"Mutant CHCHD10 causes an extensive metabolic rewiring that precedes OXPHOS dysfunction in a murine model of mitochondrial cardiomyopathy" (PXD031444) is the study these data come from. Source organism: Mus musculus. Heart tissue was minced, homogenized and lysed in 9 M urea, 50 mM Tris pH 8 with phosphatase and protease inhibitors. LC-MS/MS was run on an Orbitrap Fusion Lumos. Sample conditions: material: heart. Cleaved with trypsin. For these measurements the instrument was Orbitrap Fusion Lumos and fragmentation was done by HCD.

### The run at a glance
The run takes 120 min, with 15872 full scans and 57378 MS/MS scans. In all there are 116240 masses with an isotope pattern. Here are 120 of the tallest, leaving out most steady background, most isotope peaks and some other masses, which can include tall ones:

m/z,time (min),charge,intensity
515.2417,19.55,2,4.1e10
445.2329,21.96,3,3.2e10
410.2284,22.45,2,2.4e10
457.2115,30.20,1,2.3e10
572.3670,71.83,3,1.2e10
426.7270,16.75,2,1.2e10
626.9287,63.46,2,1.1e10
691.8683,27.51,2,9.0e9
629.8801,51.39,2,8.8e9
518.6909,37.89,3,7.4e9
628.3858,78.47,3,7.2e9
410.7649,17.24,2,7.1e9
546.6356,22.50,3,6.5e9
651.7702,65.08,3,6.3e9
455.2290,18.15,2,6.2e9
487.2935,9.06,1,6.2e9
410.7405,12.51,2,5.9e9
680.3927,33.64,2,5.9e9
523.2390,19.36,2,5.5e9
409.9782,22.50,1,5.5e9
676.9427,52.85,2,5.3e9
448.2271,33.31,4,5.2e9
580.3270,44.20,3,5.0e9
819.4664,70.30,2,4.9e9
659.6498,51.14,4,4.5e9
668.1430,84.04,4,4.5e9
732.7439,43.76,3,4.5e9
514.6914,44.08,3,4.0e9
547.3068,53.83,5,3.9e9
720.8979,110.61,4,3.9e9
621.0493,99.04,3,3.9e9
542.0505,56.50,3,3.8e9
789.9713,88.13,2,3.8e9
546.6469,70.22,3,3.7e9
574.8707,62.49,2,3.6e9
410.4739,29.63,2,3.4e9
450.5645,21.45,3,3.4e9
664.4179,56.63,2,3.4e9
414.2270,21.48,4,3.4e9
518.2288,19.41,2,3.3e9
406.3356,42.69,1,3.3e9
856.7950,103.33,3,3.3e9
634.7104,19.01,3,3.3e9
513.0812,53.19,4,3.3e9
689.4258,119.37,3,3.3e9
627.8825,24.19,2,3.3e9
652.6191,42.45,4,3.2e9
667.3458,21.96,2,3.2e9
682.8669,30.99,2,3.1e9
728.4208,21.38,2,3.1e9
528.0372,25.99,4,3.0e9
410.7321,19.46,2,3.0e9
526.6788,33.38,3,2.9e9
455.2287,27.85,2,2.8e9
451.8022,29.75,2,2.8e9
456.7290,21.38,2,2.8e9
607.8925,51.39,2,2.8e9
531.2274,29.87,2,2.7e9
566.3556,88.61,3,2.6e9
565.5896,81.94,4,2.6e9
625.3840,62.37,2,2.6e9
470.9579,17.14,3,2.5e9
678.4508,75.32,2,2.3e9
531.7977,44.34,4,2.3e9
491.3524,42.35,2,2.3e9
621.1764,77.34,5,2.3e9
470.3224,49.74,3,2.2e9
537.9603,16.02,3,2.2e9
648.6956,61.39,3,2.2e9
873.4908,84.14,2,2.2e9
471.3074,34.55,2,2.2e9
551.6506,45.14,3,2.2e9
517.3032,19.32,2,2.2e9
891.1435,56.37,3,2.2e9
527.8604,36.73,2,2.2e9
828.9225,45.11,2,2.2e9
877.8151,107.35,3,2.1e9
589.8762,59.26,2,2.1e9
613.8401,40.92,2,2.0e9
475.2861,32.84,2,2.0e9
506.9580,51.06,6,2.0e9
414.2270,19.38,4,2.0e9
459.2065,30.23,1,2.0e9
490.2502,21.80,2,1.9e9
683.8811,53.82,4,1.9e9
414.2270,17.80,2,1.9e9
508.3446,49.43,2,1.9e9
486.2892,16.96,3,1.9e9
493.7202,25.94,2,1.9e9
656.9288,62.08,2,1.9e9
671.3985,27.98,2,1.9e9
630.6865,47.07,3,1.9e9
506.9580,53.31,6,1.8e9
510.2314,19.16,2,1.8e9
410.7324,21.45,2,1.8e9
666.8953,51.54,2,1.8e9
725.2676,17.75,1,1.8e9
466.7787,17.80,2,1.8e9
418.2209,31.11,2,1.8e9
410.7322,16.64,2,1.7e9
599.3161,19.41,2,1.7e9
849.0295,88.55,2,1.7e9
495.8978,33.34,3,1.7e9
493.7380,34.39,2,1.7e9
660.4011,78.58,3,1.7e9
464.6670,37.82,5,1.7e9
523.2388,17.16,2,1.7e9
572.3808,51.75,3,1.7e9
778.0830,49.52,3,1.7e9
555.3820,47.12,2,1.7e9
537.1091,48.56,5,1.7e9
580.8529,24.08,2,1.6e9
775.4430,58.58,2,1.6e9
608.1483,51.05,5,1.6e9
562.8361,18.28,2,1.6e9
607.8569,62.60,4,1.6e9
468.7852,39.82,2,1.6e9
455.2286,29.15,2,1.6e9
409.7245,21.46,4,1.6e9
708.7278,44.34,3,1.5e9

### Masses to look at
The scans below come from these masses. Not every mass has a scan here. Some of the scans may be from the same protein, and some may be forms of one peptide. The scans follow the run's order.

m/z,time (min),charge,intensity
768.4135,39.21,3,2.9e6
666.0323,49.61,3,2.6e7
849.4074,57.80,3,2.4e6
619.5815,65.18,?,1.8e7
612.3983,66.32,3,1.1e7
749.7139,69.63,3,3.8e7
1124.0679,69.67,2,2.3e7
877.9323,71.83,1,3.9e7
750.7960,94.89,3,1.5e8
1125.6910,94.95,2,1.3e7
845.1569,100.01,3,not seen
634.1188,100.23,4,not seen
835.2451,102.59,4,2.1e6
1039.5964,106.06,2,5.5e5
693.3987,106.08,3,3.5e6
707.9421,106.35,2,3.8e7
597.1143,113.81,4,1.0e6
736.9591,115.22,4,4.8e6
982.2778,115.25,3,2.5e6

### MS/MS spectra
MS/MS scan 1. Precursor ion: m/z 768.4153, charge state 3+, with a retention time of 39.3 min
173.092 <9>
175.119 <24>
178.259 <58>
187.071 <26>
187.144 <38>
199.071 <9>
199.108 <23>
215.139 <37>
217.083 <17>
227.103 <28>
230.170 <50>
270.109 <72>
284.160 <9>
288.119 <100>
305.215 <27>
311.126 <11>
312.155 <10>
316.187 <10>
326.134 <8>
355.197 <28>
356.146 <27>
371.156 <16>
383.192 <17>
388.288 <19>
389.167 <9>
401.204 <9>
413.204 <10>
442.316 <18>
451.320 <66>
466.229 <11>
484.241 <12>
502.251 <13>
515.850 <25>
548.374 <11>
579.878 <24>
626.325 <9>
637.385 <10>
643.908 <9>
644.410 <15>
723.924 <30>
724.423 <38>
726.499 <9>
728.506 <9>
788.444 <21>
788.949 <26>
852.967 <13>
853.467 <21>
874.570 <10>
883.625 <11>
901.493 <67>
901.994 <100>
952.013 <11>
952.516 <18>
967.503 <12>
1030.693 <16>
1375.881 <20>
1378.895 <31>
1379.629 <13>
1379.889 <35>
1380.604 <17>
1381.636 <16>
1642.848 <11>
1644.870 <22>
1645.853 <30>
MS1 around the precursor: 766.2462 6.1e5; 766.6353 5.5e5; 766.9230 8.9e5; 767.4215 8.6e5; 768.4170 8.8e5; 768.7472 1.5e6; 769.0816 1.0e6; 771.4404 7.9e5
Interpreted peaks:
* 451.320 = y(1) +K(+304.21)
* 883.625 = y(2) +K(+304.21)
* 442.316 = y(2)^2
* 1030.693 = y(3) +F
* 515.850 = y(3)^2
* 579.878 = y(4)^2 +Q
* 643.908 = y(5)^2 +Q
* 723.924 = y(6)^2 +C(+57.02)
* 788.444 = y(7)^2 +E
* 852.967 = y(8)^2 +E
* 901.493 = y(9)^2 +P
* 952.013 = y(10)^2 +T
* 187.071 = b(2) +AD
* 288.119 = b(3) +T
* 401.204 = b(4) +L
* 502.251 = b(5) +T
* 270.109 = b(3)-H2O
* 383.192 = b(4)-H2O
* 484.241 = b(5)-H2O
* 316.187 = internal-TLT
* 356.146 = internal-PEE
* 305.215 = tag ion
* 724.423 = y(6)^2 M+1
* 788.949 = y(7)^2 M+1
* 853.467 = y(8)^2 M+1
* 901.994 = y(9)^2 M+1
* 952.516 = y(10)^2 M+1
Match: ADTLTPEEC(+57.02)QQFK(+304.21)K(+304.21) (firm)
Protein: Septin-7 (Septin7, O55131)

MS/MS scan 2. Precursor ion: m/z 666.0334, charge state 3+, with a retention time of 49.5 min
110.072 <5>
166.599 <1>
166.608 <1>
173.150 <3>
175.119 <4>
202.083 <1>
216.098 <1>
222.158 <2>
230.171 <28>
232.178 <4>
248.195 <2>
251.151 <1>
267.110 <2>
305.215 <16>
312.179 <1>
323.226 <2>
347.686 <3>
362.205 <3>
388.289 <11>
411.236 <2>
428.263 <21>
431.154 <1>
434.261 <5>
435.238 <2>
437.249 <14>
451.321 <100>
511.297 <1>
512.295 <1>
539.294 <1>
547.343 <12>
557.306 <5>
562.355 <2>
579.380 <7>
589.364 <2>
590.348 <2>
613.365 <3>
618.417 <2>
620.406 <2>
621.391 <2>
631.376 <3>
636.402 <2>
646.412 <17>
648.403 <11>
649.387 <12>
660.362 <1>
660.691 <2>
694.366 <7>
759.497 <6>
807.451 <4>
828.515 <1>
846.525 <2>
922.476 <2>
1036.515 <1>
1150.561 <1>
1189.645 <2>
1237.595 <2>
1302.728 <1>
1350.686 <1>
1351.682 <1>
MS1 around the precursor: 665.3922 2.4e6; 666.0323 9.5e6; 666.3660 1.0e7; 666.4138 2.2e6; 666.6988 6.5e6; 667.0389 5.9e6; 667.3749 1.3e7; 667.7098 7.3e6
Interpreted peaks:
* 175.119 = y(1) +R
* 428.263 = y(4) +PGV
* 557.306 = y(5) +E
* 694.366 = y(6) +H
* 347.686 = y(6)^2
* 807.451 = y(7) +L
* 922.476 = y(8) +D
* 1036.515 = y(9) +N
* 1150.561 = y(10) +N
* 1237.595 = y(11) +S
* 1350.686 = y(12) +L
* 434.261 = b(1) +(+304.21)-E
* 547.343 = b(2) +L
* 646.412 = b(3) +V
* 759.497 = b(4) +L
* 846.525 = b(5) +S
* 1189.645 = b(8) +NND
* 1302.728 = b(9) +L
* 411.236 = y(4)-NH3
* 539.294 = y(5)-H2O
* 828.515 = b(5)-H2O
* 618.417 = a(3)
* 660.362 = parent-NH3^3
* 431.154 = internal-SNND
* 110.072 = imm H
* 305.215 = tag ion
* 660.691 = parent-NH3^3 M+1
* 1351.682 = y(12) M+1
Match: (+304.21)-ELVLSNNDLHEPGVR (firm)
Protein: Ribonuclease inhibitor (Rnh1, Q91VI7)

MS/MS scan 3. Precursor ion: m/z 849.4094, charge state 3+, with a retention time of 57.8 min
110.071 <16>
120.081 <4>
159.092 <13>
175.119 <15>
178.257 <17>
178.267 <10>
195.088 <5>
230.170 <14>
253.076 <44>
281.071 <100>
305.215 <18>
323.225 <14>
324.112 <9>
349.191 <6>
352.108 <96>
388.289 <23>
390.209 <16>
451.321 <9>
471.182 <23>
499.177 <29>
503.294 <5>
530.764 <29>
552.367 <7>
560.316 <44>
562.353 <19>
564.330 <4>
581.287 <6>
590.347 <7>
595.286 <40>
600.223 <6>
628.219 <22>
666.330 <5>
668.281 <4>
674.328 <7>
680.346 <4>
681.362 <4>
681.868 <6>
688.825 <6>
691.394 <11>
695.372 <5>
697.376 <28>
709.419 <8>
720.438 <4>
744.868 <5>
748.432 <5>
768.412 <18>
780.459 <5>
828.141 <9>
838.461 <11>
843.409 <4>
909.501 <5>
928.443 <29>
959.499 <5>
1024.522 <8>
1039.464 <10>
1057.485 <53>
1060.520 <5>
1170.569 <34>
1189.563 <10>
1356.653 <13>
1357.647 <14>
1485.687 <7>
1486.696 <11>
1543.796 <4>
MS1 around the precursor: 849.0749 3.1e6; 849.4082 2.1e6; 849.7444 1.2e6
Interpreted peaks: no assignments
Match: not identified

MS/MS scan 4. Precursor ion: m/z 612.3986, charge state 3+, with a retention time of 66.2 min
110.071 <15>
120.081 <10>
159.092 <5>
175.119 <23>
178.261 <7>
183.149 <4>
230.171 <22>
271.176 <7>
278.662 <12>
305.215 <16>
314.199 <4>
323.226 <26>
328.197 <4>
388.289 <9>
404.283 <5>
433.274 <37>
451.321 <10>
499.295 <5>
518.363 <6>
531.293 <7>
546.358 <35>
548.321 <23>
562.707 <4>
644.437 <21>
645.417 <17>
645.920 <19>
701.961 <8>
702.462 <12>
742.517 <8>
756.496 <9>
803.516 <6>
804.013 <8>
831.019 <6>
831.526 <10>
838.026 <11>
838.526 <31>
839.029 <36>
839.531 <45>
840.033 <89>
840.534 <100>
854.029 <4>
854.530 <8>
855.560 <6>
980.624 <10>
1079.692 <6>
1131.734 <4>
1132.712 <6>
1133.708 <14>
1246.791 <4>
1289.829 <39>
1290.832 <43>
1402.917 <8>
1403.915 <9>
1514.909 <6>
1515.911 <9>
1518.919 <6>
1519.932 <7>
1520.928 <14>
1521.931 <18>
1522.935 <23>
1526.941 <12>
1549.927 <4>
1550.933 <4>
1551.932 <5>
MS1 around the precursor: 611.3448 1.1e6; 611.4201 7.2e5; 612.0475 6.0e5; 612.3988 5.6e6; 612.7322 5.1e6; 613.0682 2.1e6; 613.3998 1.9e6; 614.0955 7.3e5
Interpreted peaks:
* 175.119 = y(1) +R
* 548.321 = y(4) +PYL
* 980.624 = y(5) +K(+304.21)
* 1079.692 = y(6) +V
* 1289.829 = y(8) +PL
* 645.417 = y(8)^2
* 1402.917 = y(9) +L
* 701.961 = y(9)^2
* 433.274 = b(1) +(+304.21)-Q
* 546.358 = b(2) +L
* 756.496 = b(4) +PL
* 855.560 = b(5) +V
* 644.437 = b(6)^2 +K(+304.21)
* 271.176 = y(2)-NH3
* 531.293 = y(4)-NH3
* 518.363 = a(2)
* 742.517 = internal-PLVK(+304.21)
* 305.215 = tag ion
* 645.920 = y(8)^2 M+1
* 702.462 = y(9)^2 M+1
* 1290.832 = y(8) M+1
* 1403.915 = y(9) M+1
Match: (+304.21)-QLPLVK(+304.21)PYLR (firm)
Protein: Clathrin heavy chain 1 (Cltc, Q68FD5)

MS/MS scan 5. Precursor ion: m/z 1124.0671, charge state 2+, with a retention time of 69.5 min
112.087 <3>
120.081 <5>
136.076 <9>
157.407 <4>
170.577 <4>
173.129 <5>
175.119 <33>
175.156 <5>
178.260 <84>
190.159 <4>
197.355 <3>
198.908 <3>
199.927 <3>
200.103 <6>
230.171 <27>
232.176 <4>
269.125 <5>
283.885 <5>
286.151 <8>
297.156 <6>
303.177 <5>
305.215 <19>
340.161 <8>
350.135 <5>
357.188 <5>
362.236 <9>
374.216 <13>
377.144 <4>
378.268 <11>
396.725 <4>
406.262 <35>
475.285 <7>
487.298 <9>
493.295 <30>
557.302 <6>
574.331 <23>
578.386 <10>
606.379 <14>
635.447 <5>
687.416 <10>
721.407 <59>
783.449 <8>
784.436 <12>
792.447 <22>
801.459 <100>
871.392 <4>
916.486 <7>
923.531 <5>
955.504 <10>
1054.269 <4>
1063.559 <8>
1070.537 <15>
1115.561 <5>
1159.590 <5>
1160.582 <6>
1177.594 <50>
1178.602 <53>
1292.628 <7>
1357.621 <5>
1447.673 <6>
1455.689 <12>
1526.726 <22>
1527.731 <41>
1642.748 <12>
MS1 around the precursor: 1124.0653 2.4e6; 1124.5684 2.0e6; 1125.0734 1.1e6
Interpreted peaks:
* 175.119 = y(1) +R
* 303.177 = y(2) +Q
* 374.216 = y(3) +A
* 487.298 = y(4) +L
* 574.331 = y(5) +S
* 687.416 = y(6) +I
* 801.459 = y(7) +N
* 916.486 = y(8) +D
* 1063.559 = y(9) +F
* 1177.594 = y(10) +N
* 1292.628 = y(11) +D
* 1455.689 = y(12) +Y
* 1526.726 = y(13) +A
* 406.262 = b(1) +(+304.21)-T
* 493.295 = b(2) +S
* 606.379 = b(3) +I
* 721.407 = b(4) +D
* 792.447 = b(5) +A
* 955.504 = b(6) +Y
* 1070.537 = b(7) +D
* 286.151 = y(2)-NH3
* 357.188 = y(3)-NH3
* 557.302 = y(5)-NH3
* 783.449 = y(7)-H2O
* 784.436 = y(7)-NH3
* 1159.590 = y(10)-H2O
* 1160.582 = y(10)-NH3
* 475.285 = b(2)-H2O
* 378.268 = a(1)
* 578.386 = a(3)
* 1115.561 = parent-NH3^2
* 200.103 = internal-AQ
* 350.135 = internal-DAY
* 377.144 = internal-DNF
* 112.087 = imm R-NH3
* 120.081 = imm F
* 136.076 = imm Y
* 305.215 = tag ion
* 1178.602 = y(10) M+1
Match: (+304.21)-TSIDAYDNFDNISLAQR (firm)
Protein: Clathrin heavy chain 1 (Cltc, Q68FD5)

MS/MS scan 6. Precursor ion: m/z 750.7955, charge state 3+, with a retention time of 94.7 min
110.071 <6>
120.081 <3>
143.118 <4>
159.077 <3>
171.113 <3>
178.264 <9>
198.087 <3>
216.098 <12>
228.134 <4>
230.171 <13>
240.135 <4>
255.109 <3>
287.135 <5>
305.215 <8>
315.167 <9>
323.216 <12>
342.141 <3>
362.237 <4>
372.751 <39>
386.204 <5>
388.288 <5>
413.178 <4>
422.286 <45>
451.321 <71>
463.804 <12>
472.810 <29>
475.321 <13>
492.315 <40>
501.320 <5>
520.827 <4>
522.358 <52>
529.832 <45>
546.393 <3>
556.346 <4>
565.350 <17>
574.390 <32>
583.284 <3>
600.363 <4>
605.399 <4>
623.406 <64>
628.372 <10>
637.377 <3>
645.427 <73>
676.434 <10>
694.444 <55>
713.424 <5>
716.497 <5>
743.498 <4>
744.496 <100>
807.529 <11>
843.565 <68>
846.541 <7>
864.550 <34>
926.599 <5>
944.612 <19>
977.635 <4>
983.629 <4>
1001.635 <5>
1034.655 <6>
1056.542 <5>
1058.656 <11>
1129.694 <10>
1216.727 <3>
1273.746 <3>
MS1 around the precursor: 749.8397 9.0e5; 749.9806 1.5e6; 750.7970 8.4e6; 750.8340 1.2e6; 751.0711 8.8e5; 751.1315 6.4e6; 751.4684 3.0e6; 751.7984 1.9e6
Interpreted peaks:
* 451.321 = y(1) +K(+304.21)
* 522.358 = y(2) +A
* 623.406 = y(3) +T
* 694.444 = y(4) +A
* 807.529 = y(5) +L
* 864.550 = y(6) +G
* 977.635 = y(7) +L
* 1034.655 = y(8) +G
* 362.237 = b(1) +(+304.21)-G
* 475.321 = b(2) +L
* 574.390 = b(3) +V
* 645.427 = b(4) +A
* 744.496 = b(5) +V
* 843.565 = b(6) +V
* 944.612 = b(7) +T
* 1001.635 = b(8) +G
* 1058.656 = b(9) +G
* 1129.694 = b(10) +A
* 1216.727 = b(11) +S
* 1273.746 = b(12) +G
* 605.399 = y(3)-H2O
* 676.434 = y(4)-H2O
* 846.541 = y(6)-H2O
* 926.599 = b(7)-H2O
* 983.629 = b(8)-H2O
* 546.393 = a(3)
* 716.497 = a(5)
* 143.118 = internal-VA-CO
* 159.077 = internal-TG
* 171.113 = internal-VA
* 198.087 = internal-TGG-H2O
* 216.098 = internal-TGG
* 228.134 = internal-GLG
* 287.135 = internal-TGGA
* 315.167 = internal-VTGG
* 305.215 = tag ion
Match: (+304.21)-GLVAVVTGGASGLGLATAK(+304.21) (firm)
Protein: a variant or close relative of 3-hydroxyacyl-CoA dehydrogenase type-2 (Hsd17b10, O08756)

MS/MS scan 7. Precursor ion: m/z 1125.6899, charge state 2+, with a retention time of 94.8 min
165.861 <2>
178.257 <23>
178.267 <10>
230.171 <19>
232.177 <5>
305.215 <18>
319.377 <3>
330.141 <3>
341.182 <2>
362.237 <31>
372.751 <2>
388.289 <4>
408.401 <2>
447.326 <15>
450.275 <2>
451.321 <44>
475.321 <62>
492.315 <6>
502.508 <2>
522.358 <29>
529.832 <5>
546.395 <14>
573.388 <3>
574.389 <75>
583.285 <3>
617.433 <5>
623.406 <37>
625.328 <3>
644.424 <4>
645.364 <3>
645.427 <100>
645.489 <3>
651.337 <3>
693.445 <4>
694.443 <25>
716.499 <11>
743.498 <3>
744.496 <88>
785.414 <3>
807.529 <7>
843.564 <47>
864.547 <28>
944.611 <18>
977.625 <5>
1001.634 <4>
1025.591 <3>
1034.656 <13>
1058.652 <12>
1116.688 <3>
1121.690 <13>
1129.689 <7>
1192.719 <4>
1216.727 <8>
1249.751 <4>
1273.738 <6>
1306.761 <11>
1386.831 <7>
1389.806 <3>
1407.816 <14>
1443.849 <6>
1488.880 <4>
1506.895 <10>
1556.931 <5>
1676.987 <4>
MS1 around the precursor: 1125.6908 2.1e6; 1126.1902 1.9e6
Same neutral mass as scan 6, at another charge and at about the same time. The peaks in common include that scan's y(1), y(2), y(3), y(4), y(5), y(6), y(7) and y(8).
Interpreted peaks:
* 451.321 = y(1) +K(+304.21)
* 522.358 = y(2) +A
* 623.406 = y(3) +T
* 694.443 = y(4) +A
* 807.529 = y(5) +L
* 864.547 = y(6) +G
* 977.625 = y(7) +L
* 1034.656 = y(8) +G
* 1121.690 = y(9) +S
* 1192.719 = y(10) +A
* 1249.751 = y(11) +G
* 1306.761 = y(12) +G
* 1407.816 = y(13) +T
* 1506.895 = y(14) +V
* 1676.987 = y(16) +AV
* 362.237 = b(1) +(+304.21)-G
* 475.321 = b(2) +L
* 574.389 = b(3) +V
* 645.427 = b(4) +A
* 744.496 = b(5) +V
* 843.564 = b(6) +V
* 944.611 = b(7) +T
* 1001.634 = b(8) +G
* 1058.652 = b(9) +G
* 1129.689 = b(10) +A
* 1216.727 = b(11) +S
* 1273.738 = b(12) +G
* 1386.831 = b(13) +L
* 1443.849 = b(14) +G
* 1556.931 = b(15) +L
* 1389.806 = y(13)-H2O
* 1488.880 = y(14)-H2O
* 447.326 = a(2)
* 546.395 = a(3)
* 617.433 = a(4)
* 716.499 = a(5)
* 1116.688 = parent-H2O^2
* 305.215 = tag ion
Match: (+304.21)-GLVAVVTGGASGLGLATAK(+304.21) (firm)
Protein: a variant or close relative of 3-hydroxyacyl-CoA dehydrogenase type-2 (Hsd17b10, O08756)

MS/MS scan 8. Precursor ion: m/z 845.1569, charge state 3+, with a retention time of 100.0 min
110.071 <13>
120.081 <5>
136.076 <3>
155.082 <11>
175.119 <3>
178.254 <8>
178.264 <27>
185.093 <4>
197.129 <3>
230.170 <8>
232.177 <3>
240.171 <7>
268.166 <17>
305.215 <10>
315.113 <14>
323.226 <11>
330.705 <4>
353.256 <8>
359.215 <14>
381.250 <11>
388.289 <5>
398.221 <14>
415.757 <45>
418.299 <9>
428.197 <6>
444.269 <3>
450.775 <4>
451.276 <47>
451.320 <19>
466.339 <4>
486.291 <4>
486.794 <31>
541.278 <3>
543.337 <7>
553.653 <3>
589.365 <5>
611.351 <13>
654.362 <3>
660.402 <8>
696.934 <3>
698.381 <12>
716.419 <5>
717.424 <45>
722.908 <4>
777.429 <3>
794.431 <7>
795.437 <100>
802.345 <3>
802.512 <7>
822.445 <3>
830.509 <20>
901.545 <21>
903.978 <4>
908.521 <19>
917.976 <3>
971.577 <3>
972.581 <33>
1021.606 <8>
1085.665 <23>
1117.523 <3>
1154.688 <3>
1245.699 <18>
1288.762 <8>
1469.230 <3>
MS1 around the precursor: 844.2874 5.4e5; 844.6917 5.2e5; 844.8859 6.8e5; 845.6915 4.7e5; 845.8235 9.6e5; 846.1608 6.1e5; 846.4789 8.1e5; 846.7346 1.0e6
Interpreted peaks:
* 451.320 = y(1) +K(+304.21)
* 611.351 = y(2) +C(+57.02)
* 698.381 = y(3) +S
* 795.437 = y(4) +P
* 398.221 = y(4)^2
* 908.521 = y(5) +L
* 1021.606 = y(6) +L
* 1288.762 = y(9) +PGL
* 418.299 = b(1) +(+304.21)-L
* 589.365 = b(3) +GN
* 660.402 = b(4) +A
* 717.424 = b(5) +G
* 830.509 = b(6) +I
* 901.545 = b(7) +A
* 972.581 = b(8) +A
* 1085.665 = b(9) +L
* 1245.699 = b(10) +C(+57.02)
* 777.429 = y(4)-H2O
* 802.512 = a(6)
* 155.082 = internal-PG
* 185.093 = internal-PS
* 268.166 = internal-PGL
* 315.113 = internal-C(+57.02)PG
* 381.250 = internal-PGLL
* 428.197 = internal-LC(+57.02)PG
* 305.215 = tag ion
Match: (+304.21)-LGNAGIAALC(+57.02)PGLLLPSC(+57.02)K(+304.21) (firm)
Protein: Ribonuclease inhibitor (Rnh1, Q91VI7)

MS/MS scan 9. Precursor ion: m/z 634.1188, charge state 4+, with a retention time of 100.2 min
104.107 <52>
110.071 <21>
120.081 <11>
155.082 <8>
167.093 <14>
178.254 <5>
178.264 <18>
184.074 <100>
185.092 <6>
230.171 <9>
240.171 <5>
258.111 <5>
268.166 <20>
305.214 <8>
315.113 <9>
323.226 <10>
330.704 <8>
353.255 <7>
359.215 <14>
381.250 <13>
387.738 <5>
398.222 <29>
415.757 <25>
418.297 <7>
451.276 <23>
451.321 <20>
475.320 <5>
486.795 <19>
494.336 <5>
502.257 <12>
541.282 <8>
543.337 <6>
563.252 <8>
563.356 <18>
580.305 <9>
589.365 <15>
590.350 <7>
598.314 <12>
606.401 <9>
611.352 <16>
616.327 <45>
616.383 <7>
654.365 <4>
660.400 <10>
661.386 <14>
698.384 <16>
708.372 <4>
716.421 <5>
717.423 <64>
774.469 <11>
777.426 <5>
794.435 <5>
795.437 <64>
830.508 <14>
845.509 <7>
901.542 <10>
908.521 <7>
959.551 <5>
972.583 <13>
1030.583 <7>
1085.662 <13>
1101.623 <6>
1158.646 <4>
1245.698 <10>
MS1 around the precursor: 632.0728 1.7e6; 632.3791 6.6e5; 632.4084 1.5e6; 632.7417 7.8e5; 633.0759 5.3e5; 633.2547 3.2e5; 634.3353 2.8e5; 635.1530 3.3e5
The same neutral mass as scan 8, at another charge and at about the same time. The peaks in common include scan 8's b(9), b(10), y(1), y(2), y(3), y(4), y(4)^2 and y(5).
Interpreted peaks:
* 451.321 = y(1) +K(+304.21)
* 611.352 = y(2) +C(+57.02)
* 698.384 = y(3) +S
* 795.437 = y(4) +P
* 398.222 = y(4)^2
* 908.521 = y(5) +L
* 418.297 = b(1) +(+304.21)-L
* 475.320 = b(2) +G
* 589.365 = b(3) +N
* 660.400 = b(4) +A
* 717.423 = b(5) +G
* 830.508 = b(6) +I
* 901.542 = b(7) +A
* 972.583 = b(8) +A
* 1085.662 = b(9) +L
* 1245.698 = b(10) +C(+57.02)
* 777.426 = y(4)-H2O
* 268.166 = internal-PGL
* 315.113 = internal-C(+57.02)PG
* 381.250 = internal-PGLL
* 494.336 = internal-PGLLL
* 305.214 = tag ion
Match: (+304.21)-LGNAGIAALC(+57.02)PGLLLPSC(+57.02)K(+304.21) (firm)
Protein: Ribonuclease inhibitor (Rnh1, Q91VI7)

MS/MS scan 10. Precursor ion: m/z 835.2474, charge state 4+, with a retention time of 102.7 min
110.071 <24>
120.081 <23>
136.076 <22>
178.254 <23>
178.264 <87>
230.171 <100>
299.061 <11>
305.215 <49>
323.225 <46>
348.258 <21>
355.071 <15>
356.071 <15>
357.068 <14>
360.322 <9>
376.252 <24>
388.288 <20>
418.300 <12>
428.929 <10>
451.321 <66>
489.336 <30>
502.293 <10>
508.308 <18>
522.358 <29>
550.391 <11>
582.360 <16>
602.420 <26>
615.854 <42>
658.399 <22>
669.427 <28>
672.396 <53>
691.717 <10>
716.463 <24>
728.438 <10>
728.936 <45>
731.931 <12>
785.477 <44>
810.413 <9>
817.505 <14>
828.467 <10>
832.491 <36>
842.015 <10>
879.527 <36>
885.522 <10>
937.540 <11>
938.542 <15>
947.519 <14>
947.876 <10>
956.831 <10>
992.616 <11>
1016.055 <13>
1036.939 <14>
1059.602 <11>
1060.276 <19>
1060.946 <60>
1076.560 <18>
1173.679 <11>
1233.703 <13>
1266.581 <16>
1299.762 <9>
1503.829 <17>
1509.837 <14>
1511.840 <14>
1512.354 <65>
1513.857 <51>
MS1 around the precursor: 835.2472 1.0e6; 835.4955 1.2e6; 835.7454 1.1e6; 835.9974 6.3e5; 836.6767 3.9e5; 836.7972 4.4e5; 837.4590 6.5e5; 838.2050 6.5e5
Interpreted peaks:
* 451.321 = y(1) +K(+304.21)
* 522.358 = y(2) +A
* 669.427 = y(3) +F
* 832.491 = y(4) +Y
* 947.519 = y(5) +D
* 1076.560 = y(6) +E
* 828.467 = y(8)^2 +FK(+304.21)
* 508.308 = b(3)^2 +(+304.21)-YK(+304.21)D
* 615.854 = b(5)^2 +TN
* 672.396 = b(6)^2 +L
* 728.936 = b(7)^2 +L
* 785.477 = b(8)^2 +I
* 842.015 = b(9)^2 +L
* 120.081 = imm F
* 136.076 = imm Y
* 305.215 = tag ion
Match: (+304.21)-YK(+304.21)DTNLLILFK(+304.21)EDYFAK(+304.21) (firm)
Protein: Lupus La protein homolog (Ssb, P32067)

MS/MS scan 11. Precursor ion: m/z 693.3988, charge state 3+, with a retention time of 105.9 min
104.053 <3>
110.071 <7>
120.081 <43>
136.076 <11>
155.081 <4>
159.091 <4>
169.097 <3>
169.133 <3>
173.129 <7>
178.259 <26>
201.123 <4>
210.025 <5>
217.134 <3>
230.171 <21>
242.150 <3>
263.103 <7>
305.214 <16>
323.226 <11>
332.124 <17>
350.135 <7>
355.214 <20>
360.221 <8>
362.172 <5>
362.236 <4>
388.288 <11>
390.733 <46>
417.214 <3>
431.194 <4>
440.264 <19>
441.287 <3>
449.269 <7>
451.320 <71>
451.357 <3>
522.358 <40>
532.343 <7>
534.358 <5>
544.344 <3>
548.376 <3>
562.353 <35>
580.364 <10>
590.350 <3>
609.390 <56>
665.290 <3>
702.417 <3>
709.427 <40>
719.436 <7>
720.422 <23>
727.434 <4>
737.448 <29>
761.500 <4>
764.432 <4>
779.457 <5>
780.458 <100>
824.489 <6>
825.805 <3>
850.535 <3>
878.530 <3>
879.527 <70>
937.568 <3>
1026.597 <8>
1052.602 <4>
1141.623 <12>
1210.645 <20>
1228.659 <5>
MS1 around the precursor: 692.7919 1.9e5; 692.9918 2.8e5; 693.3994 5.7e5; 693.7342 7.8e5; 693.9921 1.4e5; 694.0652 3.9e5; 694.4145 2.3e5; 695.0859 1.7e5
Interpreted peaks:
* 451.320 = y(1) +K(+304.21)
* 522.358 = y(2) +A
* 609.390 = y(3) +S
* 737.448 = y(4) +Q
* 850.535 = y(5) +I
* 937.568 = y(6) +S
* 1052.602 = y(7) +D
* 362.236 = b(1) +(+304.21)-G
* 449.269 = b(2) +S
* 562.353 = b(3) +I
* 709.427 = b(4) +F
* 780.458 = b(5) +A
* 879.527 = b(6) +V
* 1026.597 = b(7) +F
* 1141.623 = b(8) +D
* 1228.659 = b(9) +S
* 719.436 = y(4)-H2O
* 720.422 = y(4)-NH3
* 360.221 = y(4)-H2O^2
* 544.344 = b(3)-H2O
* 1210.645 = b(9)-H2O
* 534.358 = a(3)
* 173.129 = internal-SI-CO
* 201.123 = internal-SI
* 242.150 = internal-IQ
* 263.103 = internal-FD
* 332.124 = internal-FDS-H2O
* 350.135 = internal-FDS
* 362.172 = internal-VFD
* 120.081 = imm F
* 305.214 = tag ion
Match: (+304.21)-GSIFAVFDSIQSAK(+304.21) (firm)
Protein: Lupus La protein homolog (Ssb, P32067)

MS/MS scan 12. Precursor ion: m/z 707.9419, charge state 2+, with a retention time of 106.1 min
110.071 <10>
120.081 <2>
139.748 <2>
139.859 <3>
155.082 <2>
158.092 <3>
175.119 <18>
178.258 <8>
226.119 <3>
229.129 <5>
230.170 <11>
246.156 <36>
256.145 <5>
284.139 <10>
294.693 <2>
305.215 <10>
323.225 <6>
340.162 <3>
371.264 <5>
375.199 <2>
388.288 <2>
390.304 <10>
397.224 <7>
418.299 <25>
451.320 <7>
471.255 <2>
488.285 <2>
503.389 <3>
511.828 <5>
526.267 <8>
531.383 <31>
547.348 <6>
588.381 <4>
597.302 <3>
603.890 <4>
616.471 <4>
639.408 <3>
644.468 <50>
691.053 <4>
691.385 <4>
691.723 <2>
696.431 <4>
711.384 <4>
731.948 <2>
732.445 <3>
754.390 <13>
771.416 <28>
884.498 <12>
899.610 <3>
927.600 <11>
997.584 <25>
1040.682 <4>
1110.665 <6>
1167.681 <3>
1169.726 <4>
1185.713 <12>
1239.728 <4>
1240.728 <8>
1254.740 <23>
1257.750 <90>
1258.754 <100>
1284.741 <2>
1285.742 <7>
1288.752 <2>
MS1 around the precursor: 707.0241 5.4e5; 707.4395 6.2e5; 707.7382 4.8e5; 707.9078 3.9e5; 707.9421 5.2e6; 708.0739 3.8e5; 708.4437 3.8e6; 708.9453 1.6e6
Interpreted peaks:
* 175.119 = y(1) +R
* 246.156 = y(2) +A
* 375.199 = y(3) +E
* 488.285 = y(4) +L
* 771.416 = y(6) +PW
* 884.498 = y(7) +L
* 997.584 = y(8) +L
* 418.299 = b(1) +(+304.21)-L
* 531.383 = b(2) +L
* 644.468 = b(3) +L
* 927.600 = b(5) +PW
* 1040.682 = b(6) +L
* 1169.726 = b(7) +E
* 158.092 = y(1)-NH3
* 229.129 = y(2)-NH3
* 471.255 = y(4)-NH3
* 754.390 = y(6)-NH3
* 390.304 = a(1)
* 503.389 = a(2)
* 616.471 = a(3)
* 899.610 = a(5)
* 256.145 = internal-PW-CO
* 284.139 = internal-PW
* 397.224 = internal-LPW
* 526.267 = internal-PWLE
* 597.302 = internal-PWLEA
* 305.215 = tag ion
Match: (+304.21)-LLLPWLEAR (firm)
Protein: Clathrin heavy chain 1 (Cltc, Q68FD5)

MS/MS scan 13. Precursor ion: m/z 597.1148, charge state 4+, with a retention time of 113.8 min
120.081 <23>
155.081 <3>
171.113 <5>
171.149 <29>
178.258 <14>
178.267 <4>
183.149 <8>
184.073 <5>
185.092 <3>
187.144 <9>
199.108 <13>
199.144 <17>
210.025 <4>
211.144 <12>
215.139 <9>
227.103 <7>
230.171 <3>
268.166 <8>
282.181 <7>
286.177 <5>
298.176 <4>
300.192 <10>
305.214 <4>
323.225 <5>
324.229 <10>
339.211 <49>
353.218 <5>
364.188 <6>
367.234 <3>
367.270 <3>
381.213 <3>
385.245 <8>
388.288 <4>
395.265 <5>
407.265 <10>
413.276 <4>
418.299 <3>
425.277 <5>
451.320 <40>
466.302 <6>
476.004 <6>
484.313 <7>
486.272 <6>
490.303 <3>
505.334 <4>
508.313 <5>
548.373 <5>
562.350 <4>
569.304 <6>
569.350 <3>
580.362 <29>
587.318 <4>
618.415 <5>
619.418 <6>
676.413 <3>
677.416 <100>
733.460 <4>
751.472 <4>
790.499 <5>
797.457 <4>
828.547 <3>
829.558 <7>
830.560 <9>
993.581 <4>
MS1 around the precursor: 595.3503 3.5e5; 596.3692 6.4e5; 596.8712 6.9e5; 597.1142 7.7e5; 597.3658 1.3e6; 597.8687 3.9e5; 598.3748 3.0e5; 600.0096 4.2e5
Interpreted peaks:
* 451.320 = y(1) +K(+304.21)
* 580.362 = y(2) +E
* 677.416 = y(3) +P
* 339.211 = y(3)^2
* 790.499 = y(4) +L
* 199.144 = b(2) +VV
* 300.192 = b(3) +T
* 413.276 = b(4) +I
* 484.313 = b(5) +A
* 751.472 = b(8) +PGL
* 562.350 = y(2)-H2O
* 282.181 = b(3)-H2O
* 395.265 = b(4)-H2O
* 466.302 = b(5)-H2O
* 733.460 = b(8)-H2O
* 171.149 = a(2)
* 155.081 = internal-PG
* 171.113 = internal-GL
* 183.149 = internal-PL-CO
* 187.144 = internal-TI-CO
* 199.108 = internal-TP
* 211.144 = internal-PL
* 215.139 = internal-TI
* 227.103 = internal-PE
* 268.166 = internal-PGL
* 286.177 = internal-TIA
* 324.229 = internal-PLL
* 385.245 = internal-VTIA
* 425.277 = internal-TPLL
* 486.272 = internal-PGLFA
* 587.318 = internal-PGLFAT
* 120.081 = imm F
* 305.214 = tag ion
Match: VVTIAPGLFATPLLTTLPEK(+304.21) (good)
Protein: 3-hydroxyacyl-CoA dehydrogenase type-2 (Hsd17b10, O08756)

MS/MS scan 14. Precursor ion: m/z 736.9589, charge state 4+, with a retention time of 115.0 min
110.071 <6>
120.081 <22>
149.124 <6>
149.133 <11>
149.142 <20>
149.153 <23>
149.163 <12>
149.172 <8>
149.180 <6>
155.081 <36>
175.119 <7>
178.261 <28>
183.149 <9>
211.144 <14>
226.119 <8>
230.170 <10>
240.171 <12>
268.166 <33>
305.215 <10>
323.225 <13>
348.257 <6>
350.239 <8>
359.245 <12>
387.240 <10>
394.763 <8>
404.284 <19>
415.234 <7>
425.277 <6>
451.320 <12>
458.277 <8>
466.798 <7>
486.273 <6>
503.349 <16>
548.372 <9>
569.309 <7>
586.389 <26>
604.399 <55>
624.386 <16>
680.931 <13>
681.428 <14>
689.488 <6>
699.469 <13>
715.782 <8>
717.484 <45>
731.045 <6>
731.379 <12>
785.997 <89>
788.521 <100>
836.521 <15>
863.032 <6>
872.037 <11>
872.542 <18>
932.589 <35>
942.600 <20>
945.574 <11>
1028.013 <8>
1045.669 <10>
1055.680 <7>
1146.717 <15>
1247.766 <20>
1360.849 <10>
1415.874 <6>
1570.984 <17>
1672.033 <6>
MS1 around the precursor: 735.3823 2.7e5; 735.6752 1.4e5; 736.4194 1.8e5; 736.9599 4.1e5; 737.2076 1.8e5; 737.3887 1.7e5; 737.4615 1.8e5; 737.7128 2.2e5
Interpreted peaks:
* 175.119 = y(1) +R
* 932.589 = y(5)
* 466.798 = y(5)^2
* 1045.669 = y(6) +L
* 1146.717 = y(7) +T
* 1247.766 = y(8) +T
* 624.386 = y(8)^2
* 1360.849 = y(9) +L
* 680.931 = y(9)^2
* 1570.984 = y(11) +PL
* 785.997 = y(11)^2
* 1672.033 = y(12) +T
* 836.521 = y(12)^2
* 872.037 = y(13)^2 +A
* 945.574 = y(14)^2 +F
* 404.284 = b(1) +(+304.21)-V
* 503.349 = b(2) +V
* 604.399 = b(3) +T
* 717.484 = b(4) +I
* 788.521 = b(5) +A
* 942.600 = b(7) +PG
* 1055.680 = b(8) +L
* 863.032 = y(13)-H2O^2
* 586.389 = b(3)-H2O
* 699.469 = b(4)-H2O
* 689.488 = a(4)
* 155.081 = internal-PG
* 183.149 = internal-PL-CO
* 211.144 = internal-PL
* 226.119 = internal-APG
* 268.166 = internal-PGL
* 415.234 = internal-PGLF
* 425.277 = internal-TPLL
* 486.273 = internal-PGLFA
* 120.081 = imm F
* 305.215 = tag ion
* 681.428 = y(9)^2 M+1
* 872.542 = y(13)^2 M+1
Match: (+304.21)-VVTIAPGLFATPLLTTLPEK(+304.21)VR (firm)
Protein: 3-hydroxyacyl-CoA dehydrogenase type-2 (Hsd17b10, O08756)

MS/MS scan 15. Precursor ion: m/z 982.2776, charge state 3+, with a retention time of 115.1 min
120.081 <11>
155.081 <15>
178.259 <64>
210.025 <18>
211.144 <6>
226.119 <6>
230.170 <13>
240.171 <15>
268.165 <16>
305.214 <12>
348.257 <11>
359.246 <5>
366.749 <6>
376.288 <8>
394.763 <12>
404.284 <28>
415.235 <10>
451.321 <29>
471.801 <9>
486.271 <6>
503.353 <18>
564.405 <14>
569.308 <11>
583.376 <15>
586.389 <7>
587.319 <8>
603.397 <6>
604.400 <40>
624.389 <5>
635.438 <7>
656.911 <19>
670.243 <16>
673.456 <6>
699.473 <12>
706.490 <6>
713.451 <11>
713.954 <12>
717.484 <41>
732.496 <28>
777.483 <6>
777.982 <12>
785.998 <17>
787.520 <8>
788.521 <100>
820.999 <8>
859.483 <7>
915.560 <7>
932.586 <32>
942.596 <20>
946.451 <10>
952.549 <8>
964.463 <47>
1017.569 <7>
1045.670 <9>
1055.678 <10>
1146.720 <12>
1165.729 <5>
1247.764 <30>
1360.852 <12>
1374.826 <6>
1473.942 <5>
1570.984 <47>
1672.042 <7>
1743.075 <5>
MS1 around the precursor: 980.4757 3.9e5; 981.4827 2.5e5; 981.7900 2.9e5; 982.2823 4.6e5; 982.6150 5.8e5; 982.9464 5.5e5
Same neutral mass as scan 14, at another charge and at about the same time. Shared peaks include that scan's y(6), y(7), y(8), y(8)^2, y(9), y(11), y(11)^2 and y(12).
Interpreted peaks:
* 706.490 = y(3) +K(+304.21)VR
* 932.586 = y(5) +PE
* 1045.670 = y(6) +L
* 1146.720 = y(7) +T
* 1247.764 = y(8) +T
* 624.389 = y(8)^2
* 1360.852 = y(9) +L
* 1473.942 = y(10) +L
* 1570.984 = y(11) +P
* 785.998 = y(11)^2
* 1672.042 = y(12) +T
* 1743.075 = y(13) +A
* 404.284 = b(1) +(+304.21)-V
* 503.353 = b(2) +V
* 604.400 = b(3) +T
* 717.484 = b(4) +I
* 788.521 = b(5) +A
* 942.596 = b(7) +PG
* 1055.678 = b(8) +L
* 1374.826 = b(11) +FAT
* 915.560 = y(5)-NH3
* 777.483 = y(11)-NH3^2
* 586.389 = b(3)-H2O
* 699.473 = b(4)-H2O
* 376.288 = a(1)
* 155.081 = internal-PG
* 211.144 = internal-PL
* 226.119 = internal-APG
* 268.165 = internal-PGL
* 415.235 = internal-PGLF
* 486.271 = internal-PGLFA
* 587.319 = internal-PGLFAT
* 120.081 = imm F
* 305.214 = tag ion
Match: (+304.21)-VVTIAPGLFATPLLTTLPEK(+304.21)VR (firm)
Protein: 3-hydroxyacyl-CoA dehydrogenase type-2 (Hsd17b10, O08756)

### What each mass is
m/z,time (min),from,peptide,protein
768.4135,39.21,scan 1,ADTLTPEEC(+57.02)QQFK(+304.21)K(+304.21),Septin7
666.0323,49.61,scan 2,(+304.21)-ELVLSNNDLHEPGVR,Rnh1
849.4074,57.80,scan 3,unassigned,-
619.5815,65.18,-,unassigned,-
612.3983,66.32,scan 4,(+304.21)-QLPLVK(+304.21)PYLR,Cltc
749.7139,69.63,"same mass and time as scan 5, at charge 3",(+304.21)-TSIDAYDNFDNISLAQR,Cltc
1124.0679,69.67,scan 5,(+304.21)-TSIDAYDNFDNISLAQR,Cltc
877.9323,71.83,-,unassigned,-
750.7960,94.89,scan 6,(+304.21)-GLVAVVTGGASGLGLATAK(+304.21),a variant or close relative of Hsd17b10
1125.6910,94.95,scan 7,(+304.21)-GLVAVVTGGASGLGLATAK(+304.21),a variant or close relative of Hsd17b10
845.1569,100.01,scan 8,(+304.21)-LGNAGIAALC(+57.02)PGLLLPSC(+57.02)K(+304.21),Rnh1
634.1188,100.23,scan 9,(+304.21)-LGNAGIAALC(+57.02)PGLLLPSC(+57.02)K(+304.21),Rnh1
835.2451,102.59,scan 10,(+304.21)-YK(+304.21)DTNLLILFK(+304.21)EDYFAK(+304.21),Ssb
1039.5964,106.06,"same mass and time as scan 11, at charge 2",(+304.21)-GSIFAVFDSIQSAK(+304.21),Ssb
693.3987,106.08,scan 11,(+304.21)-GSIFAVFDSIQSAK(+304.21),Ssb
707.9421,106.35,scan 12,(+304.21)-LLLPWLEAR,Cltc
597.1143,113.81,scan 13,VVTIAPGLFATPLLTTLPEK(+304.21),Hsd17b10
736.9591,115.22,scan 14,(+304.21)-VVTIAPGLFATPLLTTLPEK(+304.21)VR,Hsd17b10
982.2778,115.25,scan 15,(+304.21)-VVTIAPGLFATPLLTTLPEK(+304.21)VR,Hsd17b10

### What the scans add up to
- Scans 2, 8 and 9: 2 peptides of Ribonuclease inhibitor (Rnh1, Q91VI7). These scans cover residues 169-183 and 234-252 of its 456 residues.
- Scans 4, 5 and 12: 3 peptides of Clathrin heavy chain 1 (Cltc, Q68FD5). These scans cover residues 857-865, 1444-1453 and 1482-1498 of its 1675 residues.
- Scans 6, 7, 13, 14 and 15: 3 peptides of 3-hydroxyacyl-CoA dehydrogenase type-2 (Hsd17b10, O08756) or of its close relatives.
- Scans 10 and 11: 2 peptides of Lupus La protein homolog (Ssb, P32067). These scans cover residues 152-165 and 175-191 of its 415 residues.